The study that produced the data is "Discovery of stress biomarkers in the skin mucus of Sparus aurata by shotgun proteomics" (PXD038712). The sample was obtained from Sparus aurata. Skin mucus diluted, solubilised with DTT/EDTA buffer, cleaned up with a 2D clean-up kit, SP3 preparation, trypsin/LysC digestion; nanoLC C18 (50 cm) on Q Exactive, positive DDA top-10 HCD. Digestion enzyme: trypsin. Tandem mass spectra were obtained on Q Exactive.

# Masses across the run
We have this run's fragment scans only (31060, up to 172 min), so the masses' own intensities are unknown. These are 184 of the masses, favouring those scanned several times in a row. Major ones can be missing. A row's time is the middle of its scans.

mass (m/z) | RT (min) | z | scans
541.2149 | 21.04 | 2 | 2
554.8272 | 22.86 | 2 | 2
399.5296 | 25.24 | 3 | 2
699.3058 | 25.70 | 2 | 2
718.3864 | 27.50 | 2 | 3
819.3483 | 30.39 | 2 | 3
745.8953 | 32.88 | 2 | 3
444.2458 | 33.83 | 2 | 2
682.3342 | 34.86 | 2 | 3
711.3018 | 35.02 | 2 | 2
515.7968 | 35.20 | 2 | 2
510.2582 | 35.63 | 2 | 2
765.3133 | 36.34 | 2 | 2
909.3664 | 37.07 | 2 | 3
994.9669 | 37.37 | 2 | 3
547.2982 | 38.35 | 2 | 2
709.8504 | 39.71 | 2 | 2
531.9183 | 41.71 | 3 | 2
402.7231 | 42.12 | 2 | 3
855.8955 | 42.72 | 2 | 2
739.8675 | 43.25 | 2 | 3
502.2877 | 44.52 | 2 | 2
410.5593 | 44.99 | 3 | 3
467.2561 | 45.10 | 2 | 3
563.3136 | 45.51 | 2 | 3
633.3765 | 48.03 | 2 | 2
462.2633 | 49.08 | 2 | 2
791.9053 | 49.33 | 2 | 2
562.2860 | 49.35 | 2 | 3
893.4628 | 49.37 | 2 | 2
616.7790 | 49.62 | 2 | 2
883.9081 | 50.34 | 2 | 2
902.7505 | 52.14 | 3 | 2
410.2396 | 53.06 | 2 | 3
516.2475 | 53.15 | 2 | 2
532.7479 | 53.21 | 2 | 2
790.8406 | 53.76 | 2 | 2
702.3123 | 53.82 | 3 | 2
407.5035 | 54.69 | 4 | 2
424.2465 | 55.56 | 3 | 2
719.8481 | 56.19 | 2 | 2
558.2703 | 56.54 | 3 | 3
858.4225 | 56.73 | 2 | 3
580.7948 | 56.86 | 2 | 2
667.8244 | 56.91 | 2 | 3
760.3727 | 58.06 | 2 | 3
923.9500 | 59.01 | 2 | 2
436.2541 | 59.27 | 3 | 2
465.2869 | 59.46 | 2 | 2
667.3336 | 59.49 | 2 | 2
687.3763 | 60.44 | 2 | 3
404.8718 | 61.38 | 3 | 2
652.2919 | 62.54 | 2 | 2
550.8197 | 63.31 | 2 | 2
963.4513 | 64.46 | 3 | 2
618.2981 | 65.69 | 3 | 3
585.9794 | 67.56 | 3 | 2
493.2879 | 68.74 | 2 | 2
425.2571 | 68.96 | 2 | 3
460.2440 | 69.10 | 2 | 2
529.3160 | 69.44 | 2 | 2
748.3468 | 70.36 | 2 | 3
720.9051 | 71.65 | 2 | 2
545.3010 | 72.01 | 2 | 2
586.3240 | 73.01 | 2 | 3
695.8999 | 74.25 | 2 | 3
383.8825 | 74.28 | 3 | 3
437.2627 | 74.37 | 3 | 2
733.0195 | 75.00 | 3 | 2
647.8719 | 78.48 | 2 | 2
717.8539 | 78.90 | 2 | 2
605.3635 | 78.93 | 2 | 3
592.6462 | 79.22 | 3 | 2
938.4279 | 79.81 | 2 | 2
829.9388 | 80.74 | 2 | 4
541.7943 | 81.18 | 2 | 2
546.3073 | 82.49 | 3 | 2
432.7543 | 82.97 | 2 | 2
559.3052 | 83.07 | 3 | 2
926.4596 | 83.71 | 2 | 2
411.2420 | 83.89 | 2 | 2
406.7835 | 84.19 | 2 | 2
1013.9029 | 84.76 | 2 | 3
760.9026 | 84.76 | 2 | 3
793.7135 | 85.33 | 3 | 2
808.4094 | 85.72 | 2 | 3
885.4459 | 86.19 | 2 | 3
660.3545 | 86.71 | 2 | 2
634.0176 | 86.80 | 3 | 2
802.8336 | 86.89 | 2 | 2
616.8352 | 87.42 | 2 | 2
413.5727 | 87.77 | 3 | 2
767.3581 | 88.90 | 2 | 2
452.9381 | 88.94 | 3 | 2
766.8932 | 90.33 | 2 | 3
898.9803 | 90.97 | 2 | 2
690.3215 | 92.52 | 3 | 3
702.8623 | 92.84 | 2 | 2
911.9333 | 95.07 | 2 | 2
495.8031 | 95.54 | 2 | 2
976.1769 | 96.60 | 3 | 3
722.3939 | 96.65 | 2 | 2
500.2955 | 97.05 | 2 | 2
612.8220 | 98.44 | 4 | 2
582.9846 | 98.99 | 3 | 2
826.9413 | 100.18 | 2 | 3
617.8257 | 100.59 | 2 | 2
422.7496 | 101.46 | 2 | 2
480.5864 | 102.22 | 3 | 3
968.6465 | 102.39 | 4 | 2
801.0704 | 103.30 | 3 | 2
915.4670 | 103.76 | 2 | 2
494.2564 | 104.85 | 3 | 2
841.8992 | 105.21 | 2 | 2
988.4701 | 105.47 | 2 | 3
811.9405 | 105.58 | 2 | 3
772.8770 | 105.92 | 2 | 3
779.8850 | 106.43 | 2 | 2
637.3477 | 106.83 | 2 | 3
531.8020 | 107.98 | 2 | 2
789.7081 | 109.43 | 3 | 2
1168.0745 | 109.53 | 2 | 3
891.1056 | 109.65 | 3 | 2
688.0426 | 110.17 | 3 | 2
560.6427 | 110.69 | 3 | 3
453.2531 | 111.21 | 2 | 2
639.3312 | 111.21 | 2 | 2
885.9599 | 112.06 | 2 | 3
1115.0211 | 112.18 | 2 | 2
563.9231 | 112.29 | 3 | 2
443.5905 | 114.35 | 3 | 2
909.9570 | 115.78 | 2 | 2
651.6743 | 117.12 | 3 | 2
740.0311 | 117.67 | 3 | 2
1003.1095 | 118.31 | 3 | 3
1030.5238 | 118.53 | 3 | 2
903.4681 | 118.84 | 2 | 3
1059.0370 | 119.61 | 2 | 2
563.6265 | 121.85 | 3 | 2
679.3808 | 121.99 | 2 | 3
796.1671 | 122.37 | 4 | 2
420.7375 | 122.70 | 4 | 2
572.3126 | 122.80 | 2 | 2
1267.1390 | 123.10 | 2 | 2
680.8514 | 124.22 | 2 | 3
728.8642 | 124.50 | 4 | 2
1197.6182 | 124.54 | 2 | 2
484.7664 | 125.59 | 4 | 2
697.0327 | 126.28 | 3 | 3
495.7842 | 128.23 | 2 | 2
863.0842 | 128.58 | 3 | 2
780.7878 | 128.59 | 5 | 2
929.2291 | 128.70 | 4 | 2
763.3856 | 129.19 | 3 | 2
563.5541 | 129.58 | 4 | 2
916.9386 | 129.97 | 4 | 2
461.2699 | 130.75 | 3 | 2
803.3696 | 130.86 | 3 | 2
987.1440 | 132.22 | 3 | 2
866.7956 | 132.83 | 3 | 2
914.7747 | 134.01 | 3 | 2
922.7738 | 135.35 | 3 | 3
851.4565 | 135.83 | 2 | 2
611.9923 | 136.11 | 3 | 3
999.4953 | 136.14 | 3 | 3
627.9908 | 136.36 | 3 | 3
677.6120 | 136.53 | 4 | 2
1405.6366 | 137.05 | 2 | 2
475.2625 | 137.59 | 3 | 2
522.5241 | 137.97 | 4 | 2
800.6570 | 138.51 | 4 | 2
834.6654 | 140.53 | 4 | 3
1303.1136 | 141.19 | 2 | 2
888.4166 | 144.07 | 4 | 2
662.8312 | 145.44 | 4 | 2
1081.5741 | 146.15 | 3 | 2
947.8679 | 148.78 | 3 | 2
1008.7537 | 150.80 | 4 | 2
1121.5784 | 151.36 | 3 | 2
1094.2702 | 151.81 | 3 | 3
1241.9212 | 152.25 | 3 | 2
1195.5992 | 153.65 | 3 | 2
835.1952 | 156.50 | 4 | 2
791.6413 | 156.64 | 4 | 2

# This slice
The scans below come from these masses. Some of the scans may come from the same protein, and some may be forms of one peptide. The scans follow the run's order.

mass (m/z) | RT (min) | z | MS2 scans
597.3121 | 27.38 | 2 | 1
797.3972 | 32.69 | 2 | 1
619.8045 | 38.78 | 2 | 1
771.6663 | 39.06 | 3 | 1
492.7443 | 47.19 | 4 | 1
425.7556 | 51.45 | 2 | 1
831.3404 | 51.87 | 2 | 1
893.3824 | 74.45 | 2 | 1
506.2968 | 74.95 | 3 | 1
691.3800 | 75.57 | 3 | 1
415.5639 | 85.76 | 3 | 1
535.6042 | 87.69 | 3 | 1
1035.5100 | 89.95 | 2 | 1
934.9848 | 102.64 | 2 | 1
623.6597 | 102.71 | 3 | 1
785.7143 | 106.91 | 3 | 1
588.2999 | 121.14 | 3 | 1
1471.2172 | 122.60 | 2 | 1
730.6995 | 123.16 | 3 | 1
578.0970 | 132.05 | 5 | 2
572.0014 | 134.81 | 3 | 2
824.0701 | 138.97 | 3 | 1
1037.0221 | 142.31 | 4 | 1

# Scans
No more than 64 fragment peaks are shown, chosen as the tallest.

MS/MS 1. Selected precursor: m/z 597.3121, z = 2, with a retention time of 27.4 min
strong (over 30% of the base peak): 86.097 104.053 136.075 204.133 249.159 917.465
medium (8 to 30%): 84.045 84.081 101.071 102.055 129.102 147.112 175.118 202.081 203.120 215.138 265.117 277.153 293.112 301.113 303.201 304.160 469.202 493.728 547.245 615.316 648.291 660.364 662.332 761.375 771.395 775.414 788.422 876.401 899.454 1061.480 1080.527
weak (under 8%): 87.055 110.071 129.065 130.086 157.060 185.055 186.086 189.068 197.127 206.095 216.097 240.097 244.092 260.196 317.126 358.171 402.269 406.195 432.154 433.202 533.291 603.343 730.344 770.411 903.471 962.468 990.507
Assignment: IYEQGSNVVGK
Estimated probability: 99%
Protein: Alpha-2-macroglobulin bait region domain-containing protein (LOC115568978, A0A671UBV1)
Annotated peaks:
- immonium E-H2O, 84.05
- immonium K-NH3, 84.08
- immonium L/I, 86.10
- immonium N, 87.06
- immonium Q, 101.07
- immonium E, 102.06
- y1-H2O, 129.10
- y1-NH3, 130.09
- immonium Y, 136.08
- y1, 147.11
- internal QG, 186.09
- internal SN, 202.08
- y2, 204.13
- a2, 249.16
- internal YE-CO, 265.12
- b2, 277.15
- internal YE, 293.11
- y3, 303.20
- internal GSNV, 358.17
- y4, 402.27
- b3, 406.20
- y6, 603.34
- y7, 660.36
- y8-H2O, 770.41
- y8-NH3, 771.40
- y8, 788.42
- y9-H2O, 899.45
- y9, 917.47
- y10, 1080.53

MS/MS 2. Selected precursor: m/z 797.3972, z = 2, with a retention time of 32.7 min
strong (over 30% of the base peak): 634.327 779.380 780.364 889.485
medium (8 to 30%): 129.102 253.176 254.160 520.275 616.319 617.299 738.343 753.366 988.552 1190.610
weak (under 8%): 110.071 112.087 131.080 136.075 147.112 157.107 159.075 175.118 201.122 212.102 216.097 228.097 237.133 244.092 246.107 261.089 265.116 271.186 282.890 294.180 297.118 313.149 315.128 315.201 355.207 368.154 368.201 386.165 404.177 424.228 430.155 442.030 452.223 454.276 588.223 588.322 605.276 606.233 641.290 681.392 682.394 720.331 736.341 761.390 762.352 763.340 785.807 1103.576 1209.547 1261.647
Assignment: SASSASDVPSSFRPAK
Estimated probability: 99%
Protein: SLIT-ROBO Rho GTPase-activating protein 2 (SRGAP2C, A0A671UXZ9)
Annotated peaks:
- immonium R-NH3, 112.09
- y1-H2O, 129.10
- a2, 131.08
- y1, 147.11
- b2, 159.08
- y2-NH3, 201.12
- b3-H2O, 228.10
- b3, 246.11
- b4-H2O, 315.13
- y3, 315.20
- b5-H2O, 386.17
- b5, 404.18
- y4-NH3, 454.28
- b7-H2O, 588.22
- b7, 606.23
- y8, 889.49
- y9, 988.55
- y10, 1103.58
- y11, 1190.61
- y12, 1261.65

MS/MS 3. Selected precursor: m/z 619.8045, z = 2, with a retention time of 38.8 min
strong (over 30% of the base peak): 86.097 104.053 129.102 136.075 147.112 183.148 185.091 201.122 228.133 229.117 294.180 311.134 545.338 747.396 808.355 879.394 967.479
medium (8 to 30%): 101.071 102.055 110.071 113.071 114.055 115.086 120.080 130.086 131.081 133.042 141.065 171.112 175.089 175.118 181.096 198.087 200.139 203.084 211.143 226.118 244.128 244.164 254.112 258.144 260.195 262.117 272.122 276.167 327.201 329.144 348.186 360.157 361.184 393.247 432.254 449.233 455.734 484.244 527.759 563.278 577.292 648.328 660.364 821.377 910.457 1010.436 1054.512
Assignment: [Acetyl]-AASGYSDLREK
Estimated probability: 99%
Protein: RNA demethylase ALKBH5 (ALKBH5, A0A671TU17)
Annotated peaks:
- immonium L/I, 86.10
- immonium E, 102.06
- b1, 114.06
- y1-H2O, 129.10
- y1-NH3, 130.09
- immonium Y, 136.08
- y1, 147.11
- b2, 185.09
- a3, 244.13
- b3-H2O, 254.11
- y2-H2O, 258.14
- b3, 272.12
- b4-H2O, 311.13
- b4, 329.14
- y3, 432.25
- y7++, 455.73
- y8++, 484.24
- y9++, 527.76
- y4, 545.34
- y10++, 563.28
- y5, 660.36
- y6, 747.40
- y7, 910.46
- y8, 967.48
- y9, 1054.51

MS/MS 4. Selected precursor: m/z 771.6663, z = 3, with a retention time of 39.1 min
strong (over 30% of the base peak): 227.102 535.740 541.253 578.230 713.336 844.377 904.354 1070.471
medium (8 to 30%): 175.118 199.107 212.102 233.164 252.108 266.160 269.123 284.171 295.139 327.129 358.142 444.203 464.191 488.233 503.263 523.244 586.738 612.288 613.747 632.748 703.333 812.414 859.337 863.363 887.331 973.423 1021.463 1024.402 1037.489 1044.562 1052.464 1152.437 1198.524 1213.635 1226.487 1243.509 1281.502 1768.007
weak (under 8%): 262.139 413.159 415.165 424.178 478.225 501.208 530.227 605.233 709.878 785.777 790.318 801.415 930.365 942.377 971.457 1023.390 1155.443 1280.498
Assignment: YYHNPDNPNGAPEMTAPC[Carbamidomethyl]HK
Estimated probability: 99%
Protein: Alpha-2-macroglobulin bait region domain-containing protein (LOC115568978, A0A671UBV1)
Annotated peaks:
- internal PE-CO, 199.11
- internal NP, 212.10
- internal PE, 227.10
- internal HN, 252.11
- y2-H2O, 266.16
- internal PNG, 269.12
- y2, 284.17
- b2, 327.13
- internal PEM, 358.14
- internal PDNP, 424.18
- y3, 444.20
- b3, 464.19
- b8++, 501.21
- y4-H2O, 523.24
- internal PEMTA, 530.23
- y9++, 535.74
- y4, 541.25
- b4, 578.23
- b10++, 586.74
- y5, 612.29
- b11-NH3++, 613.75
- y6, 713.34
- b6, 790.32
- y7, 844.38
- b7-NH3, 887.33
- b7, 904.35
- y8, 973.42
- y9-H2O, 1052.46
- y9, 1070.47
- b10-NH3, 1155.44
- y11, 1198.52
- b11-NH3, 1226.49
- b11, 1243.51
Looks chimeric with: LFQEC[Carbamidomethyl]C[Carbamidomethyl]PQSTDR (2+), giving y1 175.12, y4 478.23, y6 703.33, y7 863.36, y8 1023.39, y9 1152.44, y10 1280.50

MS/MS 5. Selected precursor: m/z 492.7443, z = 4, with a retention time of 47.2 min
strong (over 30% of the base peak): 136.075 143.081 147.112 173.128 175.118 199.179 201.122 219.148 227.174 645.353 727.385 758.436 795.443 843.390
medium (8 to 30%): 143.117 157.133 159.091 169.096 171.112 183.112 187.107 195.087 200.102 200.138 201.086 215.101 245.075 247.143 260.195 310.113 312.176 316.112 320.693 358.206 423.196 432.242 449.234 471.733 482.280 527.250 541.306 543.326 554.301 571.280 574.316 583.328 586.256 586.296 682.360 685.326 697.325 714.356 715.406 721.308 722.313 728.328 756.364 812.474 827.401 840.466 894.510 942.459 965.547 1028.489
Assignment: AALGHDYVAQVEQHSSQK
Estimated probability: 99%
Protein: Hematopoietic cell-specific Lyn substrate 1 (hcls1, A0A671W328)
Annotated peaks:
- immonium Y, 136.08
- b2, 143.08
- y1, 147.11
- internal GHD, 310.11
- internal LGHD, 423.20
- y4, 449.23
- y8++, 471.73
- y9-NH3++, 527.25
- y10++, 571.28
- y5, 586.30
- y6-NH3, 697.33
- y6, 714.36
- b7, 728.33
- b8, 827.40
- y7, 843.39
- y8, 942.46

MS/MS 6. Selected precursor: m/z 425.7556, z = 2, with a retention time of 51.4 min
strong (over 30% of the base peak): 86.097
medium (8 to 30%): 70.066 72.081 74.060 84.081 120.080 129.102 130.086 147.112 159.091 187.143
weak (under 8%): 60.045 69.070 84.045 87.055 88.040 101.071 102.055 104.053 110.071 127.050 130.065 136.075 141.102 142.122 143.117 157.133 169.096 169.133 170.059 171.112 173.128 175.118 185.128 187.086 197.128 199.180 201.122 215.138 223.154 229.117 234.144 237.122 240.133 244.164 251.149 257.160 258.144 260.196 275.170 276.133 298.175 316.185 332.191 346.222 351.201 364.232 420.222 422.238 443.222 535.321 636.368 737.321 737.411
Assignment: ITTLFQK
Estimated probability: 98%
Protein: Alpha-2-macroglobulin bait region domain-containing protein (LOC115568978, A0A671UBV1)
Annotated peaks:
- immonium T, 74.06
- immonium Q-NH3, 84.05
- immonium K-NH3, 84.08
- immonium L/I, 86.10
- immonium Q, 101.07
- immonium F, 120.08
- y1-H2O, 129.10
- y1-NH3, 130.09
- y1, 147.11
- a2, 187.14
- b2-H2O, 197.13
- b2, 215.14
- y2-H2O, 257.16
- y2-NH3, 258.14
- y2, 275.17
- internal FQ, 276.13
- b3-H2O, 298.18
- b3, 316.19
- y3, 422.24
- y4, 535.32
- y5, 636.37
- y6, 737.41

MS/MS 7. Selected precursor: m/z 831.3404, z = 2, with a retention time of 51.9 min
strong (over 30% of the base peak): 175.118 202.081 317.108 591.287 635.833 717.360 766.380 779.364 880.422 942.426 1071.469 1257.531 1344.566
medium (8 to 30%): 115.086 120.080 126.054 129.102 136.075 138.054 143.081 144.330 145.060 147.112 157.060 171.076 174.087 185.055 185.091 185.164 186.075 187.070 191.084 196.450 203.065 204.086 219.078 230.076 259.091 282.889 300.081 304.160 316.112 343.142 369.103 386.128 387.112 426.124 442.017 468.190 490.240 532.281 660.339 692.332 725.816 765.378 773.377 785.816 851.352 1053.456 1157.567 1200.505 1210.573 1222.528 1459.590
Assignment: unknown

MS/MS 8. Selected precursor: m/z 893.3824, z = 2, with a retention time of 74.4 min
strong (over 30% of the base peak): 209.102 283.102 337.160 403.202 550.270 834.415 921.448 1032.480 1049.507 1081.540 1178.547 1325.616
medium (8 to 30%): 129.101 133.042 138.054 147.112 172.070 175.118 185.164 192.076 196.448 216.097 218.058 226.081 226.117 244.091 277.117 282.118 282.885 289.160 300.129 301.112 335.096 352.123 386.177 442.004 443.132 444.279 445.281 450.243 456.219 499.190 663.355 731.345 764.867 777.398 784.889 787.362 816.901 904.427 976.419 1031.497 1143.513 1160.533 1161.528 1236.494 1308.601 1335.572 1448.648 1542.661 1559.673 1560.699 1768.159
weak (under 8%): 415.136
Assignment: ENGC[Carbamidomethyl]FEQSGNLFNNR
Estimated probability: 99%
Protein: a variant or close relative of Alpha-2-macroglobulin bait region domain-containing protein (LOC115568978, A0A671UBV1)
Annotated peaks:
- immonium C(cam), 133.04
- internal NG, 172.07
- y1, 175.12
- a2, 216.10
- internal GC[Carbamidomethyl], 218.06
- b2-H2O, 226.08
- b2, 244.09
- internal FE, 277.12
- b3-H2O, 283.10
- y2, 289.16
- b3, 301.11
- y3-NH3, 386.18
- y3, 403.20
- b4-H2O, 443.13
- y4, 550.27
- y5, 663.36
- y6, 777.40
- y7, 834.42
- y8-NH3, 904.43
- y8, 921.45
- y9-H2O, 1031.50
- y9-NH3, 1032.48
- y9, 1049.51
- y10-H2O, 1160.53
- y10-NH3, 1161.53
- y10, 1178.55
- b11, 1236.49
- y11, 1325.62
- y13, 1542.66

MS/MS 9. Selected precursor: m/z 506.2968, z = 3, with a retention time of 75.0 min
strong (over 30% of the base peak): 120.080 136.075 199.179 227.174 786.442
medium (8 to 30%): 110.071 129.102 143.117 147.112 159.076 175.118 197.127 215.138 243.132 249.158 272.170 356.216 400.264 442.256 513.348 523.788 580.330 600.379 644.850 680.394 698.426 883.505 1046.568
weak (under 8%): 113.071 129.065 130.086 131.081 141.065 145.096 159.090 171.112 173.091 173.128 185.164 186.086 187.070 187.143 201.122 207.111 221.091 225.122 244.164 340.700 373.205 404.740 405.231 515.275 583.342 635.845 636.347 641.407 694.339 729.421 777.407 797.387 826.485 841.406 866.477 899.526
Assignment: LLELYGQGQIKPR with an M+2 precursor
Estimated probability: 99%
Protein: Vesicle amine transport 1 (VAT1, A0A671XSC5)
Annotated peaks:
- immonium Y, 136.08
- y1, 175.12
- internal GQ, 186.09
- a2, 199.18
- internal LE-CO, 215.14
- internal YG, 221.09
- internal LE-H2O, 225.12
- b2, 227.17
- internal LE, 243.13
- y2, 272.17
- b3, 356.22
- y3, 400.26
- y7-NH3++, 405.23
- y8++, 442.26
- y4, 513.35
- y9-NH3++, 515.28
- y9++, 523.79
- y10++, 580.33
- y11-H2O++, 635.85
- y11-H2O++ isotope, 636.35
- y5, 641.41
- y11++, 644.85
- y6, 698.43
- y7, 826.49
- y8-NH3, 866.48
- y8, 883.51
- y9, 1046.57

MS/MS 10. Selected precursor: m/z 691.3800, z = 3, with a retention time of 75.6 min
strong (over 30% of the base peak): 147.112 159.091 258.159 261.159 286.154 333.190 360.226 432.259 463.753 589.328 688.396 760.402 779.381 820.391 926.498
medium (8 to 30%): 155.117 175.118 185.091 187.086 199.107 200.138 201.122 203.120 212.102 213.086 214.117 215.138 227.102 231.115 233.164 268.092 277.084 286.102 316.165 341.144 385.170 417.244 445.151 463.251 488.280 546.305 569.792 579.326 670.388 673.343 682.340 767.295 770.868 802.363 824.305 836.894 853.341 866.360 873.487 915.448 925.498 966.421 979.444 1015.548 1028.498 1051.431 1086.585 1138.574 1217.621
Assignment: QKYPELQVAGGNVVTAAQAK
Estimated probability: 90%
Protein: Inosine-5'-monophosphate dehydrogenase (IMPDH, A0A671VQF1)
Annotated peaks:
- y1, 147.11
- y2-H2O, 200.14
- y2-NH3, 201.12
- y4, 417.24
- y5, 488.28
- y6, 589.33
- y7-H2O, 670.39
- y7, 688.40
- y11, 1015.55
- y12, 1086.59

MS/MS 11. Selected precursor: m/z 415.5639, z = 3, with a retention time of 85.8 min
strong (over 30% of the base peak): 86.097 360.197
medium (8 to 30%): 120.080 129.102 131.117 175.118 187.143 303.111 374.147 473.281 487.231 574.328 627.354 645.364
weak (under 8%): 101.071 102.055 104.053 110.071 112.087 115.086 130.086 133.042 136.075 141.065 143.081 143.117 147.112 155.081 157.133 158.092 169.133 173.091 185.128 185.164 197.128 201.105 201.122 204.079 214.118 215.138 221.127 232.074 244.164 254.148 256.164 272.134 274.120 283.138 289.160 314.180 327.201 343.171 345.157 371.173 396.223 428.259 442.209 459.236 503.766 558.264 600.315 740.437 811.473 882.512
Assignment: LC[Carbamidomethyl]AAALATLANR
Estimated probability: 99%
Protein: Phosphotransferase (LOC115594786, A0A671VAV2)
Annotated peaks:
- immonium L/I, 86.10
- immonium R-NH3, 112.09
- internal AA-CO, 115.09
- immonium C(cam), 133.04
- internal AA, 143.08
- internal AT-H2O, 155.08
- internal AL-CO, 157.13
- y1-NH3, 158.09
- internal AT, 173.09
- y1, 175.12
- internal AL, 185.13
- internal TL-CO, 187.14
- internal TL-H2O, 197.13
- internal C[Carbamidomethyl]A-CO, 204.08
- internal AAA, 214.12
- internal TL, 215.14
- internal C[Carbamidomethyl]A, 232.07
- internal AAL, 256.16
- y2-NH3, 272.13
- b2, 274.12
- y2, 289.16
- internal C[Carbamidomethyl]AA, 303.11
- y6-H2O++, 314.18
- internal AAAL, 327.20
- y3-NH3, 343.17
- b3, 345.16
- y3, 360.20
- internal C[Carbamidomethyl]AAA, 374.15
- a5, 459.24
- y4, 473.28
- b5, 487.23
- y5, 574.33
- b6, 600.32
- y6-H2O, 627.35
- y6, 645.36
- y7-H2O, 740.44
- y8-H2O, 811.47
- y9-H2O, 882.51

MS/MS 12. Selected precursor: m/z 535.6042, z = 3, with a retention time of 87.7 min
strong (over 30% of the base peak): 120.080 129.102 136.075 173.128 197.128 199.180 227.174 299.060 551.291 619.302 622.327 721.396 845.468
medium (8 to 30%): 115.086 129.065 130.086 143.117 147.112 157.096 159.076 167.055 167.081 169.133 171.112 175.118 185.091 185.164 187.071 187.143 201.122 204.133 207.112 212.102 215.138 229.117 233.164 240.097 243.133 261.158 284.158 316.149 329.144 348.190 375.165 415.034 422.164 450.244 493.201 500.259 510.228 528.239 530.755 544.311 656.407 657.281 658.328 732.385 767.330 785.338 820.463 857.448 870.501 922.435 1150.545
Assignment: QSGPSAEQVVATFQR
Estimated probability: 99%
Protein: Prefoldin subunit 2 (PFDN2, A0A671VI89)
Annotated peaks:
- immonium F, 120.08
- y1, 175.12
- internal AEQ, 329.14
- y3, 450.24
- b6-H2O, 510.23
- b6, 528.24
- y4, 551.29
- y5, 622.33
- b7, 657.28
- y12-NH3++, 658.33
- y6, 721.40
- b8-H2O, 767.33
- b8, 785.34
- y7, 820.46

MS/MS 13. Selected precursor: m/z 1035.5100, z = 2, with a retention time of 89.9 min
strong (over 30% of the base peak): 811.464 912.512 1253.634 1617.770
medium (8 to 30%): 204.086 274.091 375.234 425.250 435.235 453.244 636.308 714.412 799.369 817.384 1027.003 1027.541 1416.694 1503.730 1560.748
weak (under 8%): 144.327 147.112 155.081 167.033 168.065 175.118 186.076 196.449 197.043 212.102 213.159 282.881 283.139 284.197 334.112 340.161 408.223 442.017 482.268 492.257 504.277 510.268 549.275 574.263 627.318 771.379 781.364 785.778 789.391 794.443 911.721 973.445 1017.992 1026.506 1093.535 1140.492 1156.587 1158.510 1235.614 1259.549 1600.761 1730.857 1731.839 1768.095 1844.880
Assignment: GPAGGLGGSYPEDTPPIETVR
Estimated probability: 99%
Protein: Alpha-2-macroglobulin bait region domain-containing protein (LOC115568978, A0A671UBV1)
Annotated peaks:
- b2, 155.08
- y1, 175.12
- b4, 283.14
- b5, 340.16
- y3, 375.23
- a6, 425.25
- b6-H2O, 435.24
- b6, 453.24
- a7, 482.27
- b7-H2O, 492.26
- y4, 504.28
- b7, 510.27
- b8-H2O, 549.28
- y11++, 627.32
- b9-H2O, 636.31
- y6, 714.41
- a10, 789.39
- y7-NH3, 794.44
- b10-H2O, 799.37
- y7, 811.46
- b10, 817.38
- y8, 912.51
- p-H2O++, 1026.51
- p-NH3++, 1027.00
- y9, 1027.54
- b13-H2O, 1140.49
- y10, 1156.59
- b13, 1158.51
- y11-H2O, 1235.61
- y11, 1253.63
- b14, 1259.55
- y12, 1416.69
- y13, 1503.73
- y14, 1560.75
- y15, 1617.77
- y16, 1730.86

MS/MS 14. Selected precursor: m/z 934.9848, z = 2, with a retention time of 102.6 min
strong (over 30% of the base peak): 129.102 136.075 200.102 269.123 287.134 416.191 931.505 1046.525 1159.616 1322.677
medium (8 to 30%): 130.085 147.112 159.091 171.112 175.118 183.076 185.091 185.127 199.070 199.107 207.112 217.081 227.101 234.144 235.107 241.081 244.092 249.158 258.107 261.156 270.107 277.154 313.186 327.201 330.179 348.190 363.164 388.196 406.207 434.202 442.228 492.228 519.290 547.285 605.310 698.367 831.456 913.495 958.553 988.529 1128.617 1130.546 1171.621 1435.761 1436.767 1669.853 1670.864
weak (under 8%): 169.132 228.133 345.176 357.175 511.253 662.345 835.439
Assignment: AQSFIYIDPTKIEESK
Estimated probability: 99%
Protein: Alpha-2-macroglobulin bait region domain-containing protein (LOC115568978, A0A671UBV1)
Annotated peaks:
- y1-H2O, 129.10
- y1-NH3, 130.09
- immonium Y, 136.08
- y1, 147.11
- internal PT-CO, 171.11
- b2-NH3, 183.08
- internal ES-H2O, 199.07
- internal PT, 199.11
- b2, 200.10
- internal SF-CO, 207.11
- internal ES, 217.08
- y2, 234.14
- internal SF, 235.11
- internal IY-CO, 249.16
- internal FI, 261.16
- b3-H2O, 269.12
- b3-NH3, 270.11
- internal IY, 277.15
- b3, 287.13
- internal PTK, 327.20
- internal SFI-H2O, 330.18
- y3-H2O, 345.18
- internal SFI, 348.19
- internal QSF, 363.16
- a4, 406.21
- b4-H2O, 416.19
- b4, 434.20
- internal DPTK, 442.23
- y4, 492.23
- internal SFIY, 511.25
- a5, 519.29
- b5, 547.29
- y5, 605.31
- internal PTKIEE, 698.37
- y14++, 835.44
- y8-H2O, 913.50
- y8, 931.51
- y9, 1046.53
- y10, 1159.62
- y11, 1322.68
- y12, 1435.76
- y12 isotope, 1436.77
- y14, 1669.85
- y14 isotope, 1670.86

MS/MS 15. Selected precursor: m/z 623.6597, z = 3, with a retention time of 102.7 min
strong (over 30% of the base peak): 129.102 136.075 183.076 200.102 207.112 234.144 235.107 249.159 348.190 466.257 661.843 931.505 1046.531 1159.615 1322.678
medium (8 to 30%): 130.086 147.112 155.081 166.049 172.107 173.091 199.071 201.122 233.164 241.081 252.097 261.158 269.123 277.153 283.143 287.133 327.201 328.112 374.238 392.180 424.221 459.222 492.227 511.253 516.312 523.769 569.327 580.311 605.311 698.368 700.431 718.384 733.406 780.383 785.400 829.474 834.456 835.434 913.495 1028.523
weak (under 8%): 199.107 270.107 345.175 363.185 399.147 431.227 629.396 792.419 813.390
The same neutral mass as scan 14, in a different charge state and at about the same time. Shared peaks include scan 14's y2, y4, y5, y8, y9, y10, y11 and y14++.
Assignment: AQSFIYIDPTKIEESK
Estimated probability: 99%
Protein: Alpha-2-macroglobulin bait region domain-containing protein (LOC115568978, A0A671UBV1)
Annotated peaks:
- y1-H2O, 129.10
- y1-NH3, 130.09
- immonium Y, 136.08
- y1, 147.11
- a2, 172.11
- y3-H2O++, 173.09
- b2-NH3, 183.08
- internal PT, 199.11
- b2, 200.10
- internal SF-CO, 207.11
- internal FI-CO, 233.16
- y2, 234.14
- internal SF, 235.11
- internal IY-CO, 249.16
- internal FI, 261.16
- b3-H2O, 269.12
- b3-NH3, 270.11
- internal IY, 277.15
- b3, 287.13
- internal PTK, 327.20
- y3-H2O, 345.18
- internal SFI, 348.19
- y3, 363.19
- internal YID, 392.18
- internal FIY, 424.22
- y8++, 466.26
- y4, 492.23
- internal SFIY, 511.25
- y9++, 523.77
- internal PTKIE, 569.33
- y10++, 580.31
- y5, 605.31
- y11++, 661.84
- internal PTKIEE, 698.37
- y12++, 718.38
- y6, 733.41
- y7, 834.46
- y14++, 835.43
- y8-H2O, 913.50
- y8, 931.51
- y9-H2O, 1028.52
- y9, 1046.53
- y10, 1159.62
- y11, 1322.68

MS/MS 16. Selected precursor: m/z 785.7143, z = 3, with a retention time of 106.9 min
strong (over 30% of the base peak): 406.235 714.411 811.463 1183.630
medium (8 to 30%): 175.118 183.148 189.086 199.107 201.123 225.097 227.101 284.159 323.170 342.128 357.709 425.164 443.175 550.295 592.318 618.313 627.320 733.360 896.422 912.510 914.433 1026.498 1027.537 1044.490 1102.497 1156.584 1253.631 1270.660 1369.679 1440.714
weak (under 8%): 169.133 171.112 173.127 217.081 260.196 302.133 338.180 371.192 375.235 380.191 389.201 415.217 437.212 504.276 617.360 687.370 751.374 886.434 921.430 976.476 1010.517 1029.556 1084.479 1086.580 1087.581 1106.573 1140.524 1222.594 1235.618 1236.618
Against scan 13, the neutral mass is about 285.12 Da heavier. Shared peaks include scan 13's y4, y6, y7, y8, y9, y10, y11 and y11++. Moved by the same mass: that scan's b10 to 1102.50 (b13 here).
Assignment: GMPGPAGGLGGSYPEDTPPIETVR
Estimated probability: 90%
Protein: Alpha-2-macroglobulin bait region domain-containing protein (LOC115568978, A0A671UBV1)
Annotated peaks:
- internal GL, 171.11
- internal TV-CO, 173.13
- y1, 175.12
- internal DT-CO, 189.09
- internal TP, 199.11
- internal TV, 201.12
- internal DT, 217.08
- internal PE, 227.10
- internal PGPA, 323.17
- internal PED, 342.13
- y6++, 357.71
- y3, 375.24
- internal PGPAG, 380.19
- y7++, 406.24
- internal PGPAGG, 437.21
- internal PEDT, 443.18
- y4, 504.28
- y5, 617.36
- y11-H2O++, 618.31
- y11++, 627.32
- y6, 714.41
- y7, 811.46
- y8, 912.51
- y18-NH3++, 914.43
- b12-H2O, 921.43
- y9-NH3, 1010.52
- y21-H2O++, 1026.50
- y9, 1027.54
- b13-H2O, 1084.48
- b13, 1102.50
- y10, 1156.58
- y11-H2O, 1235.62
- y11-H2O isotope, 1236.62
- y11, 1253.63

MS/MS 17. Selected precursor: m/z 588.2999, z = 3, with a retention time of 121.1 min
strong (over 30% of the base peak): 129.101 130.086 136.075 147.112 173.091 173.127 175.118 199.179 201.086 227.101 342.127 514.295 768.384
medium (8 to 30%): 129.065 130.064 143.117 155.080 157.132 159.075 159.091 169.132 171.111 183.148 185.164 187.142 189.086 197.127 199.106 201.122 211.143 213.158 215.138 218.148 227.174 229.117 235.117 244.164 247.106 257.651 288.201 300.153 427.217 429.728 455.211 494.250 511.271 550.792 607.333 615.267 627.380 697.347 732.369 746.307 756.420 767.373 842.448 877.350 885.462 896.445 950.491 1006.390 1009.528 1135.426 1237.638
Assignment: AEVPEDILQAWAQHR
Estimated probability: 99%
Protein: FAST kinase domain-containing protein 4 (TBRG4, A0A671TVS8)
Annotated peaks:
- immonium W, 159.09
- a2, 173.09
- y1, 175.12
- b2, 201.09
- b3, 300.15
- internal PED, 342.13
- internal EVPE, 455.21
- y4, 511.27
- y5, 697.35
- y12++, 732.37
- y6, 768.38
- y7, 896.45
- y8, 1009.53
- y10, 1237.64

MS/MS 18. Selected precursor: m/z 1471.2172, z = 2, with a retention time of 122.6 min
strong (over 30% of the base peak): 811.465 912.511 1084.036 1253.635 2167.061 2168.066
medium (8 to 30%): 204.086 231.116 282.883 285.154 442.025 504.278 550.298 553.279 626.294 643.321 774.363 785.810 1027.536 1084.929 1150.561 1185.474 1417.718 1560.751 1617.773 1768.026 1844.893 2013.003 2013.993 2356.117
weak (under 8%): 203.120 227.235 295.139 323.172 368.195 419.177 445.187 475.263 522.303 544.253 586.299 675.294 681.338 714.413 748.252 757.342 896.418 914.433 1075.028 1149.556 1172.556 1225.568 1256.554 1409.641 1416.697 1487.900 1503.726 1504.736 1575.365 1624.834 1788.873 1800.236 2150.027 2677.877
Assignment: MVVGQAGMPGPAGGLGGSYPEDTPPIETVR with an M+1 precursor
Estimated probability: 99%
Protein: Alpha-2-macroglobulin bait region domain-containing protein (LOC115568978, A0A671UBV1)
Annotated peaks:
- a2, 203.12
- b2, 231.12
- internal VGQ, 285.15
- internal PGPA, 323.17
- y4, 504.28
- b6, 586.30
- b7-NH3, 626.29
- b7, 643.32
- y6, 714.41
- b8-NH3, 757.34
- b8, 774.36
- y7, 811.47
- y8, 912.51
- y18-NH3++, 914.43
- y9, 1027.54
- y22-H2O++, 1075.03
- y22++, 1084.04
- y23++, 1149.56
- y11, 1253.64
- y12, 1416.70
- y13, 1503.73
- y13 isotope, 1504.74
- y14, 1560.75
- y15, 1617.77
- y18, 1844.89
- y20, 2013.00
- y20 isotope, 2013.99
- y22-NH3, 2150.03
- y22, 2167.06
- y22 isotope, 2168.07

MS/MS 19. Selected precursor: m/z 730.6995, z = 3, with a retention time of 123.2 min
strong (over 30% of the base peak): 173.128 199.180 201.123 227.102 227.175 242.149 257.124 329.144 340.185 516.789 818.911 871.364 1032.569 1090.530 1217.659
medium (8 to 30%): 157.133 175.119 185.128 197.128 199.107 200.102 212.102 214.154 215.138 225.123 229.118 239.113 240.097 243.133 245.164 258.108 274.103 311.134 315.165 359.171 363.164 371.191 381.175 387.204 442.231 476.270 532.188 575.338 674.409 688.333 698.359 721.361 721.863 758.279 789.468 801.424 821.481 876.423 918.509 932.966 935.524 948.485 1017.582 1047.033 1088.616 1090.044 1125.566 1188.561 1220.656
Assignment: SGEEEPEIVSTPNFVVEVTK
Estimated probability: 99%
Protein: Complement component 1 Q subcomponent-binding protein, mitochondrial (C1QBP, A0A671TRC9)
Annotated peaks:
- b3, 274.10
- y4, 476.27
- y9++, 516.79
- b5, 532.19
- y5, 575.34
- y6, 674.41
- b7, 758.28
- y7, 821.48
- b8, 871.36
- y8, 935.52
- y9, 1032.57
- y11, 1220.66

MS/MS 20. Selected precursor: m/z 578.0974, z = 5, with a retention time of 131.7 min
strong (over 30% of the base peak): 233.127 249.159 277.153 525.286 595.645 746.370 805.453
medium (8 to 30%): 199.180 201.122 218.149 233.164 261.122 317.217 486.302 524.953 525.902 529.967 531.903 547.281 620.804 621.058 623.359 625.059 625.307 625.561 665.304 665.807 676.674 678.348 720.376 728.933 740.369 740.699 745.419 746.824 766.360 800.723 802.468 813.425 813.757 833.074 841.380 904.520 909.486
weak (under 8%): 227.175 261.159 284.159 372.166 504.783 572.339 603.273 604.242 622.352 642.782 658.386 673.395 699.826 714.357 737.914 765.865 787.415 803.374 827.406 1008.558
Assignment: YILPYPPDRDDRGDAHTVFQNVGLK
Estimated probability: 90%
Protein: Alpha-2-macroglobulin bait region domain-containing protein (LOC115568978, A0A671UBV1)
Annotated peaks:
- a2, 249.16
- b2, 277.15
- y3, 317.22
- y6, 658.39
- y20+++, 746.37
- y21+++, 800.72
- y7, 805.45
- y22+++, 833.07
- y8, 904.52

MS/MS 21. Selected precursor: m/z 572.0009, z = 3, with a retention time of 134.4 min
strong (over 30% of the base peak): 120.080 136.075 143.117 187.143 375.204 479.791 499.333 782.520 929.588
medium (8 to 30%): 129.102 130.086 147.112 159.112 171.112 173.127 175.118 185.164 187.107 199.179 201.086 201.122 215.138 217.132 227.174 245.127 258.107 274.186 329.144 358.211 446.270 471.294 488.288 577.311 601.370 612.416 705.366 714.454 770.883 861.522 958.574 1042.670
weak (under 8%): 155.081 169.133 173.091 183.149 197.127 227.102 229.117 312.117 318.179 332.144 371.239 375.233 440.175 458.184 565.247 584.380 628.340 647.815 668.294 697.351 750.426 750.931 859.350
Assignment: TLEAEQIFGLLPVRK
Estimated probability: 99%
Protein: a variant or close relative of Alpha-2-macroglobulin bait region domain-containing protein (LOC115568978, A0A671UBV1)
Annotated peaks:
- immonium F, 120.08
- y1-H2O, 129.10
- y1-NH3, 130.09
- y1, 147.11
- a2, 187.14
- b2-H2O, 197.13
- b2, 215.14
- internal IFG, 318.18
- internal AEQ, 329.14
- internal EAEQ, 458.18
- y4, 499.33
- y5, 612.42
- y13++, 750.43
- y13++ isotope, 750.93
- y7, 782.52
- y8, 929.59
- y9, 1042.67

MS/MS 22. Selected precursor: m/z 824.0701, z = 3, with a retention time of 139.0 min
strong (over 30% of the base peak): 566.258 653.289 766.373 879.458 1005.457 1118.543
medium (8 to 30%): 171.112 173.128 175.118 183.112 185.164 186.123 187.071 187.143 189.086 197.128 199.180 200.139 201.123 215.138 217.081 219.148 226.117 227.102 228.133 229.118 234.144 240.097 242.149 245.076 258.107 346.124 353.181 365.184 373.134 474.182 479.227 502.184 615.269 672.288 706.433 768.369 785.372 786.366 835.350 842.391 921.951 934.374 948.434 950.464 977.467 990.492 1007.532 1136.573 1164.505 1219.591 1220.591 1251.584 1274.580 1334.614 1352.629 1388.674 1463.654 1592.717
Assignment: AVC[Carbamidomethyl]GFHLGYITDEQLLSSNMSK
Estimated probability: 90%
Protein: Vesicle amine transport 1 (VAT1, A0A671XSC5)
Annotated peaks:
- b2, 171.11
- internal LS-CO, 173.13
- internal LS-H2O, 183.11
- internal IT-CO, 187.14
- internal TD-CO, 189.09
- internal IT-H2O, 197.13
- internal LS, 201.12
- internal IT, 215.14
- internal TD, 217.08
- y2, 234.14
- internal EQ-H2O, 240.10
- internal QL, 242.15
- internal DE, 245.08
- internal EQ, 258.11
- internal TDE, 346.12
- y3, 365.18
- internal DEQ, 373.13
- internal TDEQ, 474.18
- y4, 479.23
- internal C[Carbamidomethyl]GFH, 502.18
- y5, 566.26
- y6, 653.29
- b6, 672.29
- y7, 766.37
- b7, 785.37
- b8, 842.39
- y8, 879.46
- a9, 977.47
- y9-NH3, 990.49
- b9, 1005.46
- b10, 1118.54
- b11, 1219.59
- b11 isotope, 1220.59
- y11, 1251.58
- b12, 1334.61
- y12, 1352.63
- b13, 1463.65

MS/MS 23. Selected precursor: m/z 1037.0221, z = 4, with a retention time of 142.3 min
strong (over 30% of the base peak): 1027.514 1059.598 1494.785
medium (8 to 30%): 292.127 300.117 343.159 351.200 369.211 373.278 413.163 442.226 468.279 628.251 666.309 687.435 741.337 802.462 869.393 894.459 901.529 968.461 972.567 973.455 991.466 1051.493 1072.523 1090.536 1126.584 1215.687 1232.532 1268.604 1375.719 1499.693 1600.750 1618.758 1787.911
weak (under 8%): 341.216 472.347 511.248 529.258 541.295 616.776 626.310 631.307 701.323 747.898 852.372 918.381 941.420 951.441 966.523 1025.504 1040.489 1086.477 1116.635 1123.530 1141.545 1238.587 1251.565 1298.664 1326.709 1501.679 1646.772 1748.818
Assignment: VSVEFSPSSAVPGEETNLQVTAQPDSLC[Carbamidomethyl]GVSAVDQSVLIK
Estimated probability: 90%
Protein: Alpha-2-macroglobulin bait region domain-containing protein (LOC115568978, A0A671UBV1)
Annotated peaks:
- internal PDS, 300.12
- internal LQV, 341.22
- internal VDQ, 343.16
- y3, 373.28
- internal PGEE, 413.16
- internal PSSAV, 442.23
- y4, 472.35
- internal PGEETN, 628.25
- b6-H2O, 631.31
- y6, 687.44
- y7, 802.46
- y17++, 894.46
- y8, 901.53
- y9, 972.57
- b10-H2O, 973.46
- b10, 991.47
- y10, 1059.60
- b11-H2O, 1072.52
- b11, 1090.54
- y12, 1215.69
- y13, 1375.72
- y17, 1787.91

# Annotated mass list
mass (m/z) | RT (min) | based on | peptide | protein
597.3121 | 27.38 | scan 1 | IYEQGSNVVGK | Alpha-2-macroglobulin bait region domain-containing protein (A0A671UBV1)
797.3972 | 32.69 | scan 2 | SASSASDVPSSFRPAK | SRGAP2C
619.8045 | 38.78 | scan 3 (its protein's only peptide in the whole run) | [Acetyl]-AASGYSDLREK | ALKBH5 (rests on one peptide)
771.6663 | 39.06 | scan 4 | YYHNPDNPNGAPEMTAPC[Carbamidomethyl]HK | Alpha-2-macroglobulin bait region domain-containing protein (A0A671UBV1)
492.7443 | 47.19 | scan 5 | AALGHDYVAQVEQHSSQK | hcls1
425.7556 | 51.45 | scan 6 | ITTLFQK | Alpha-2-macroglobulin bait region domain-containing protein (A0A671UBV1)
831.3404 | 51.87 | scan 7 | unknown | -
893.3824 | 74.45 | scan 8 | ENGC[Carbamidomethyl]FEQSGNLFNNR | a variant or close relative of Alpha-2-macroglobulin bait region domain-containing protein (A0A671UBV1)
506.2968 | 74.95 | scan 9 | LLELYGQGQIKPR with an M+2 precursor | VAT1
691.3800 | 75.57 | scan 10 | QKYPELQVAGGNVVTAAQAK | IMPDH
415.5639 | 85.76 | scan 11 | LC[Carbamidomethyl]AAALATLANR | Phosphotransferase (A0A671VAV2)
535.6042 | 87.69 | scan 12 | QSGPSAEQVVATFQR | PFDN2
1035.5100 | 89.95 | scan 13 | GPAGGLGGSYPEDTPPIETVR | Alpha-2-macroglobulin bait region domain-containing protein (A0A671UBV1)
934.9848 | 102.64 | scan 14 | AQSFIYIDPTKIEESK | Alpha-2-macroglobulin bait region domain-containing protein (A0A671UBV1)
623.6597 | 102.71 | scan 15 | AQSFIYIDPTKIEESK | Alpha-2-macroglobulin bait region domain-containing protein (A0A671UBV1)
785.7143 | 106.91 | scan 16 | GMPGPAGGLGGSYPEDTPPIETVR | Alpha-2-macroglobulin bait region domain-containing protein (A0A671UBV1)
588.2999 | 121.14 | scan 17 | AEVPEDILQAWAQHR | TBRG4
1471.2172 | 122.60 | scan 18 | MVVGQAGMPGPAGGLGGSYPEDTPPIETVR with an M+1 precursor | Alpha-2-macroglobulin bait region domain-containing protein (A0A671UBV1)
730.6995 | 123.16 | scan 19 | SGEEEPEIVSTPNFVVEVTK | C1QBP
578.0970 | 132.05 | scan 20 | YILPYPPDRDDRGDAHTVFQNVGLK | Alpha-2-macroglobulin bait region domain-containing protein (A0A671UBV1)
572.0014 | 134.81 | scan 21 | TLEAEQIFGLLPVRK | a variant or close relative of Alpha-2-macroglobulin bait region domain-containing protein (A0A671UBV1)
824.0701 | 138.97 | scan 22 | AVC[Carbamidomethyl]GFHLGYITDEQLLSSNMSK | VAT1
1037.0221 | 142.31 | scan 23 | VSVEFSPSSAVPGEETNLQVTAQPDSLC[Carbamidomethyl]GVSAVDQSVLIK | Alpha-2-macroglobulin bait region domain-containing protein (A0A671UBV1)

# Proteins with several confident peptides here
- Scans 1, 4, 6, 8, 13, 14, 15, 16, 18, 20, 21 and 23: 11 peptides of Alpha-2-macroglobulin bait region domain-containing protein (LOC115568978, A0A671UBV1) or of its close relatives.
- Scans 9 and 22: 2 peptides of Vesicle amine transport 1 (VAT1, A0A671XSC5). These scans cover residues 337-371 of its 444 residues.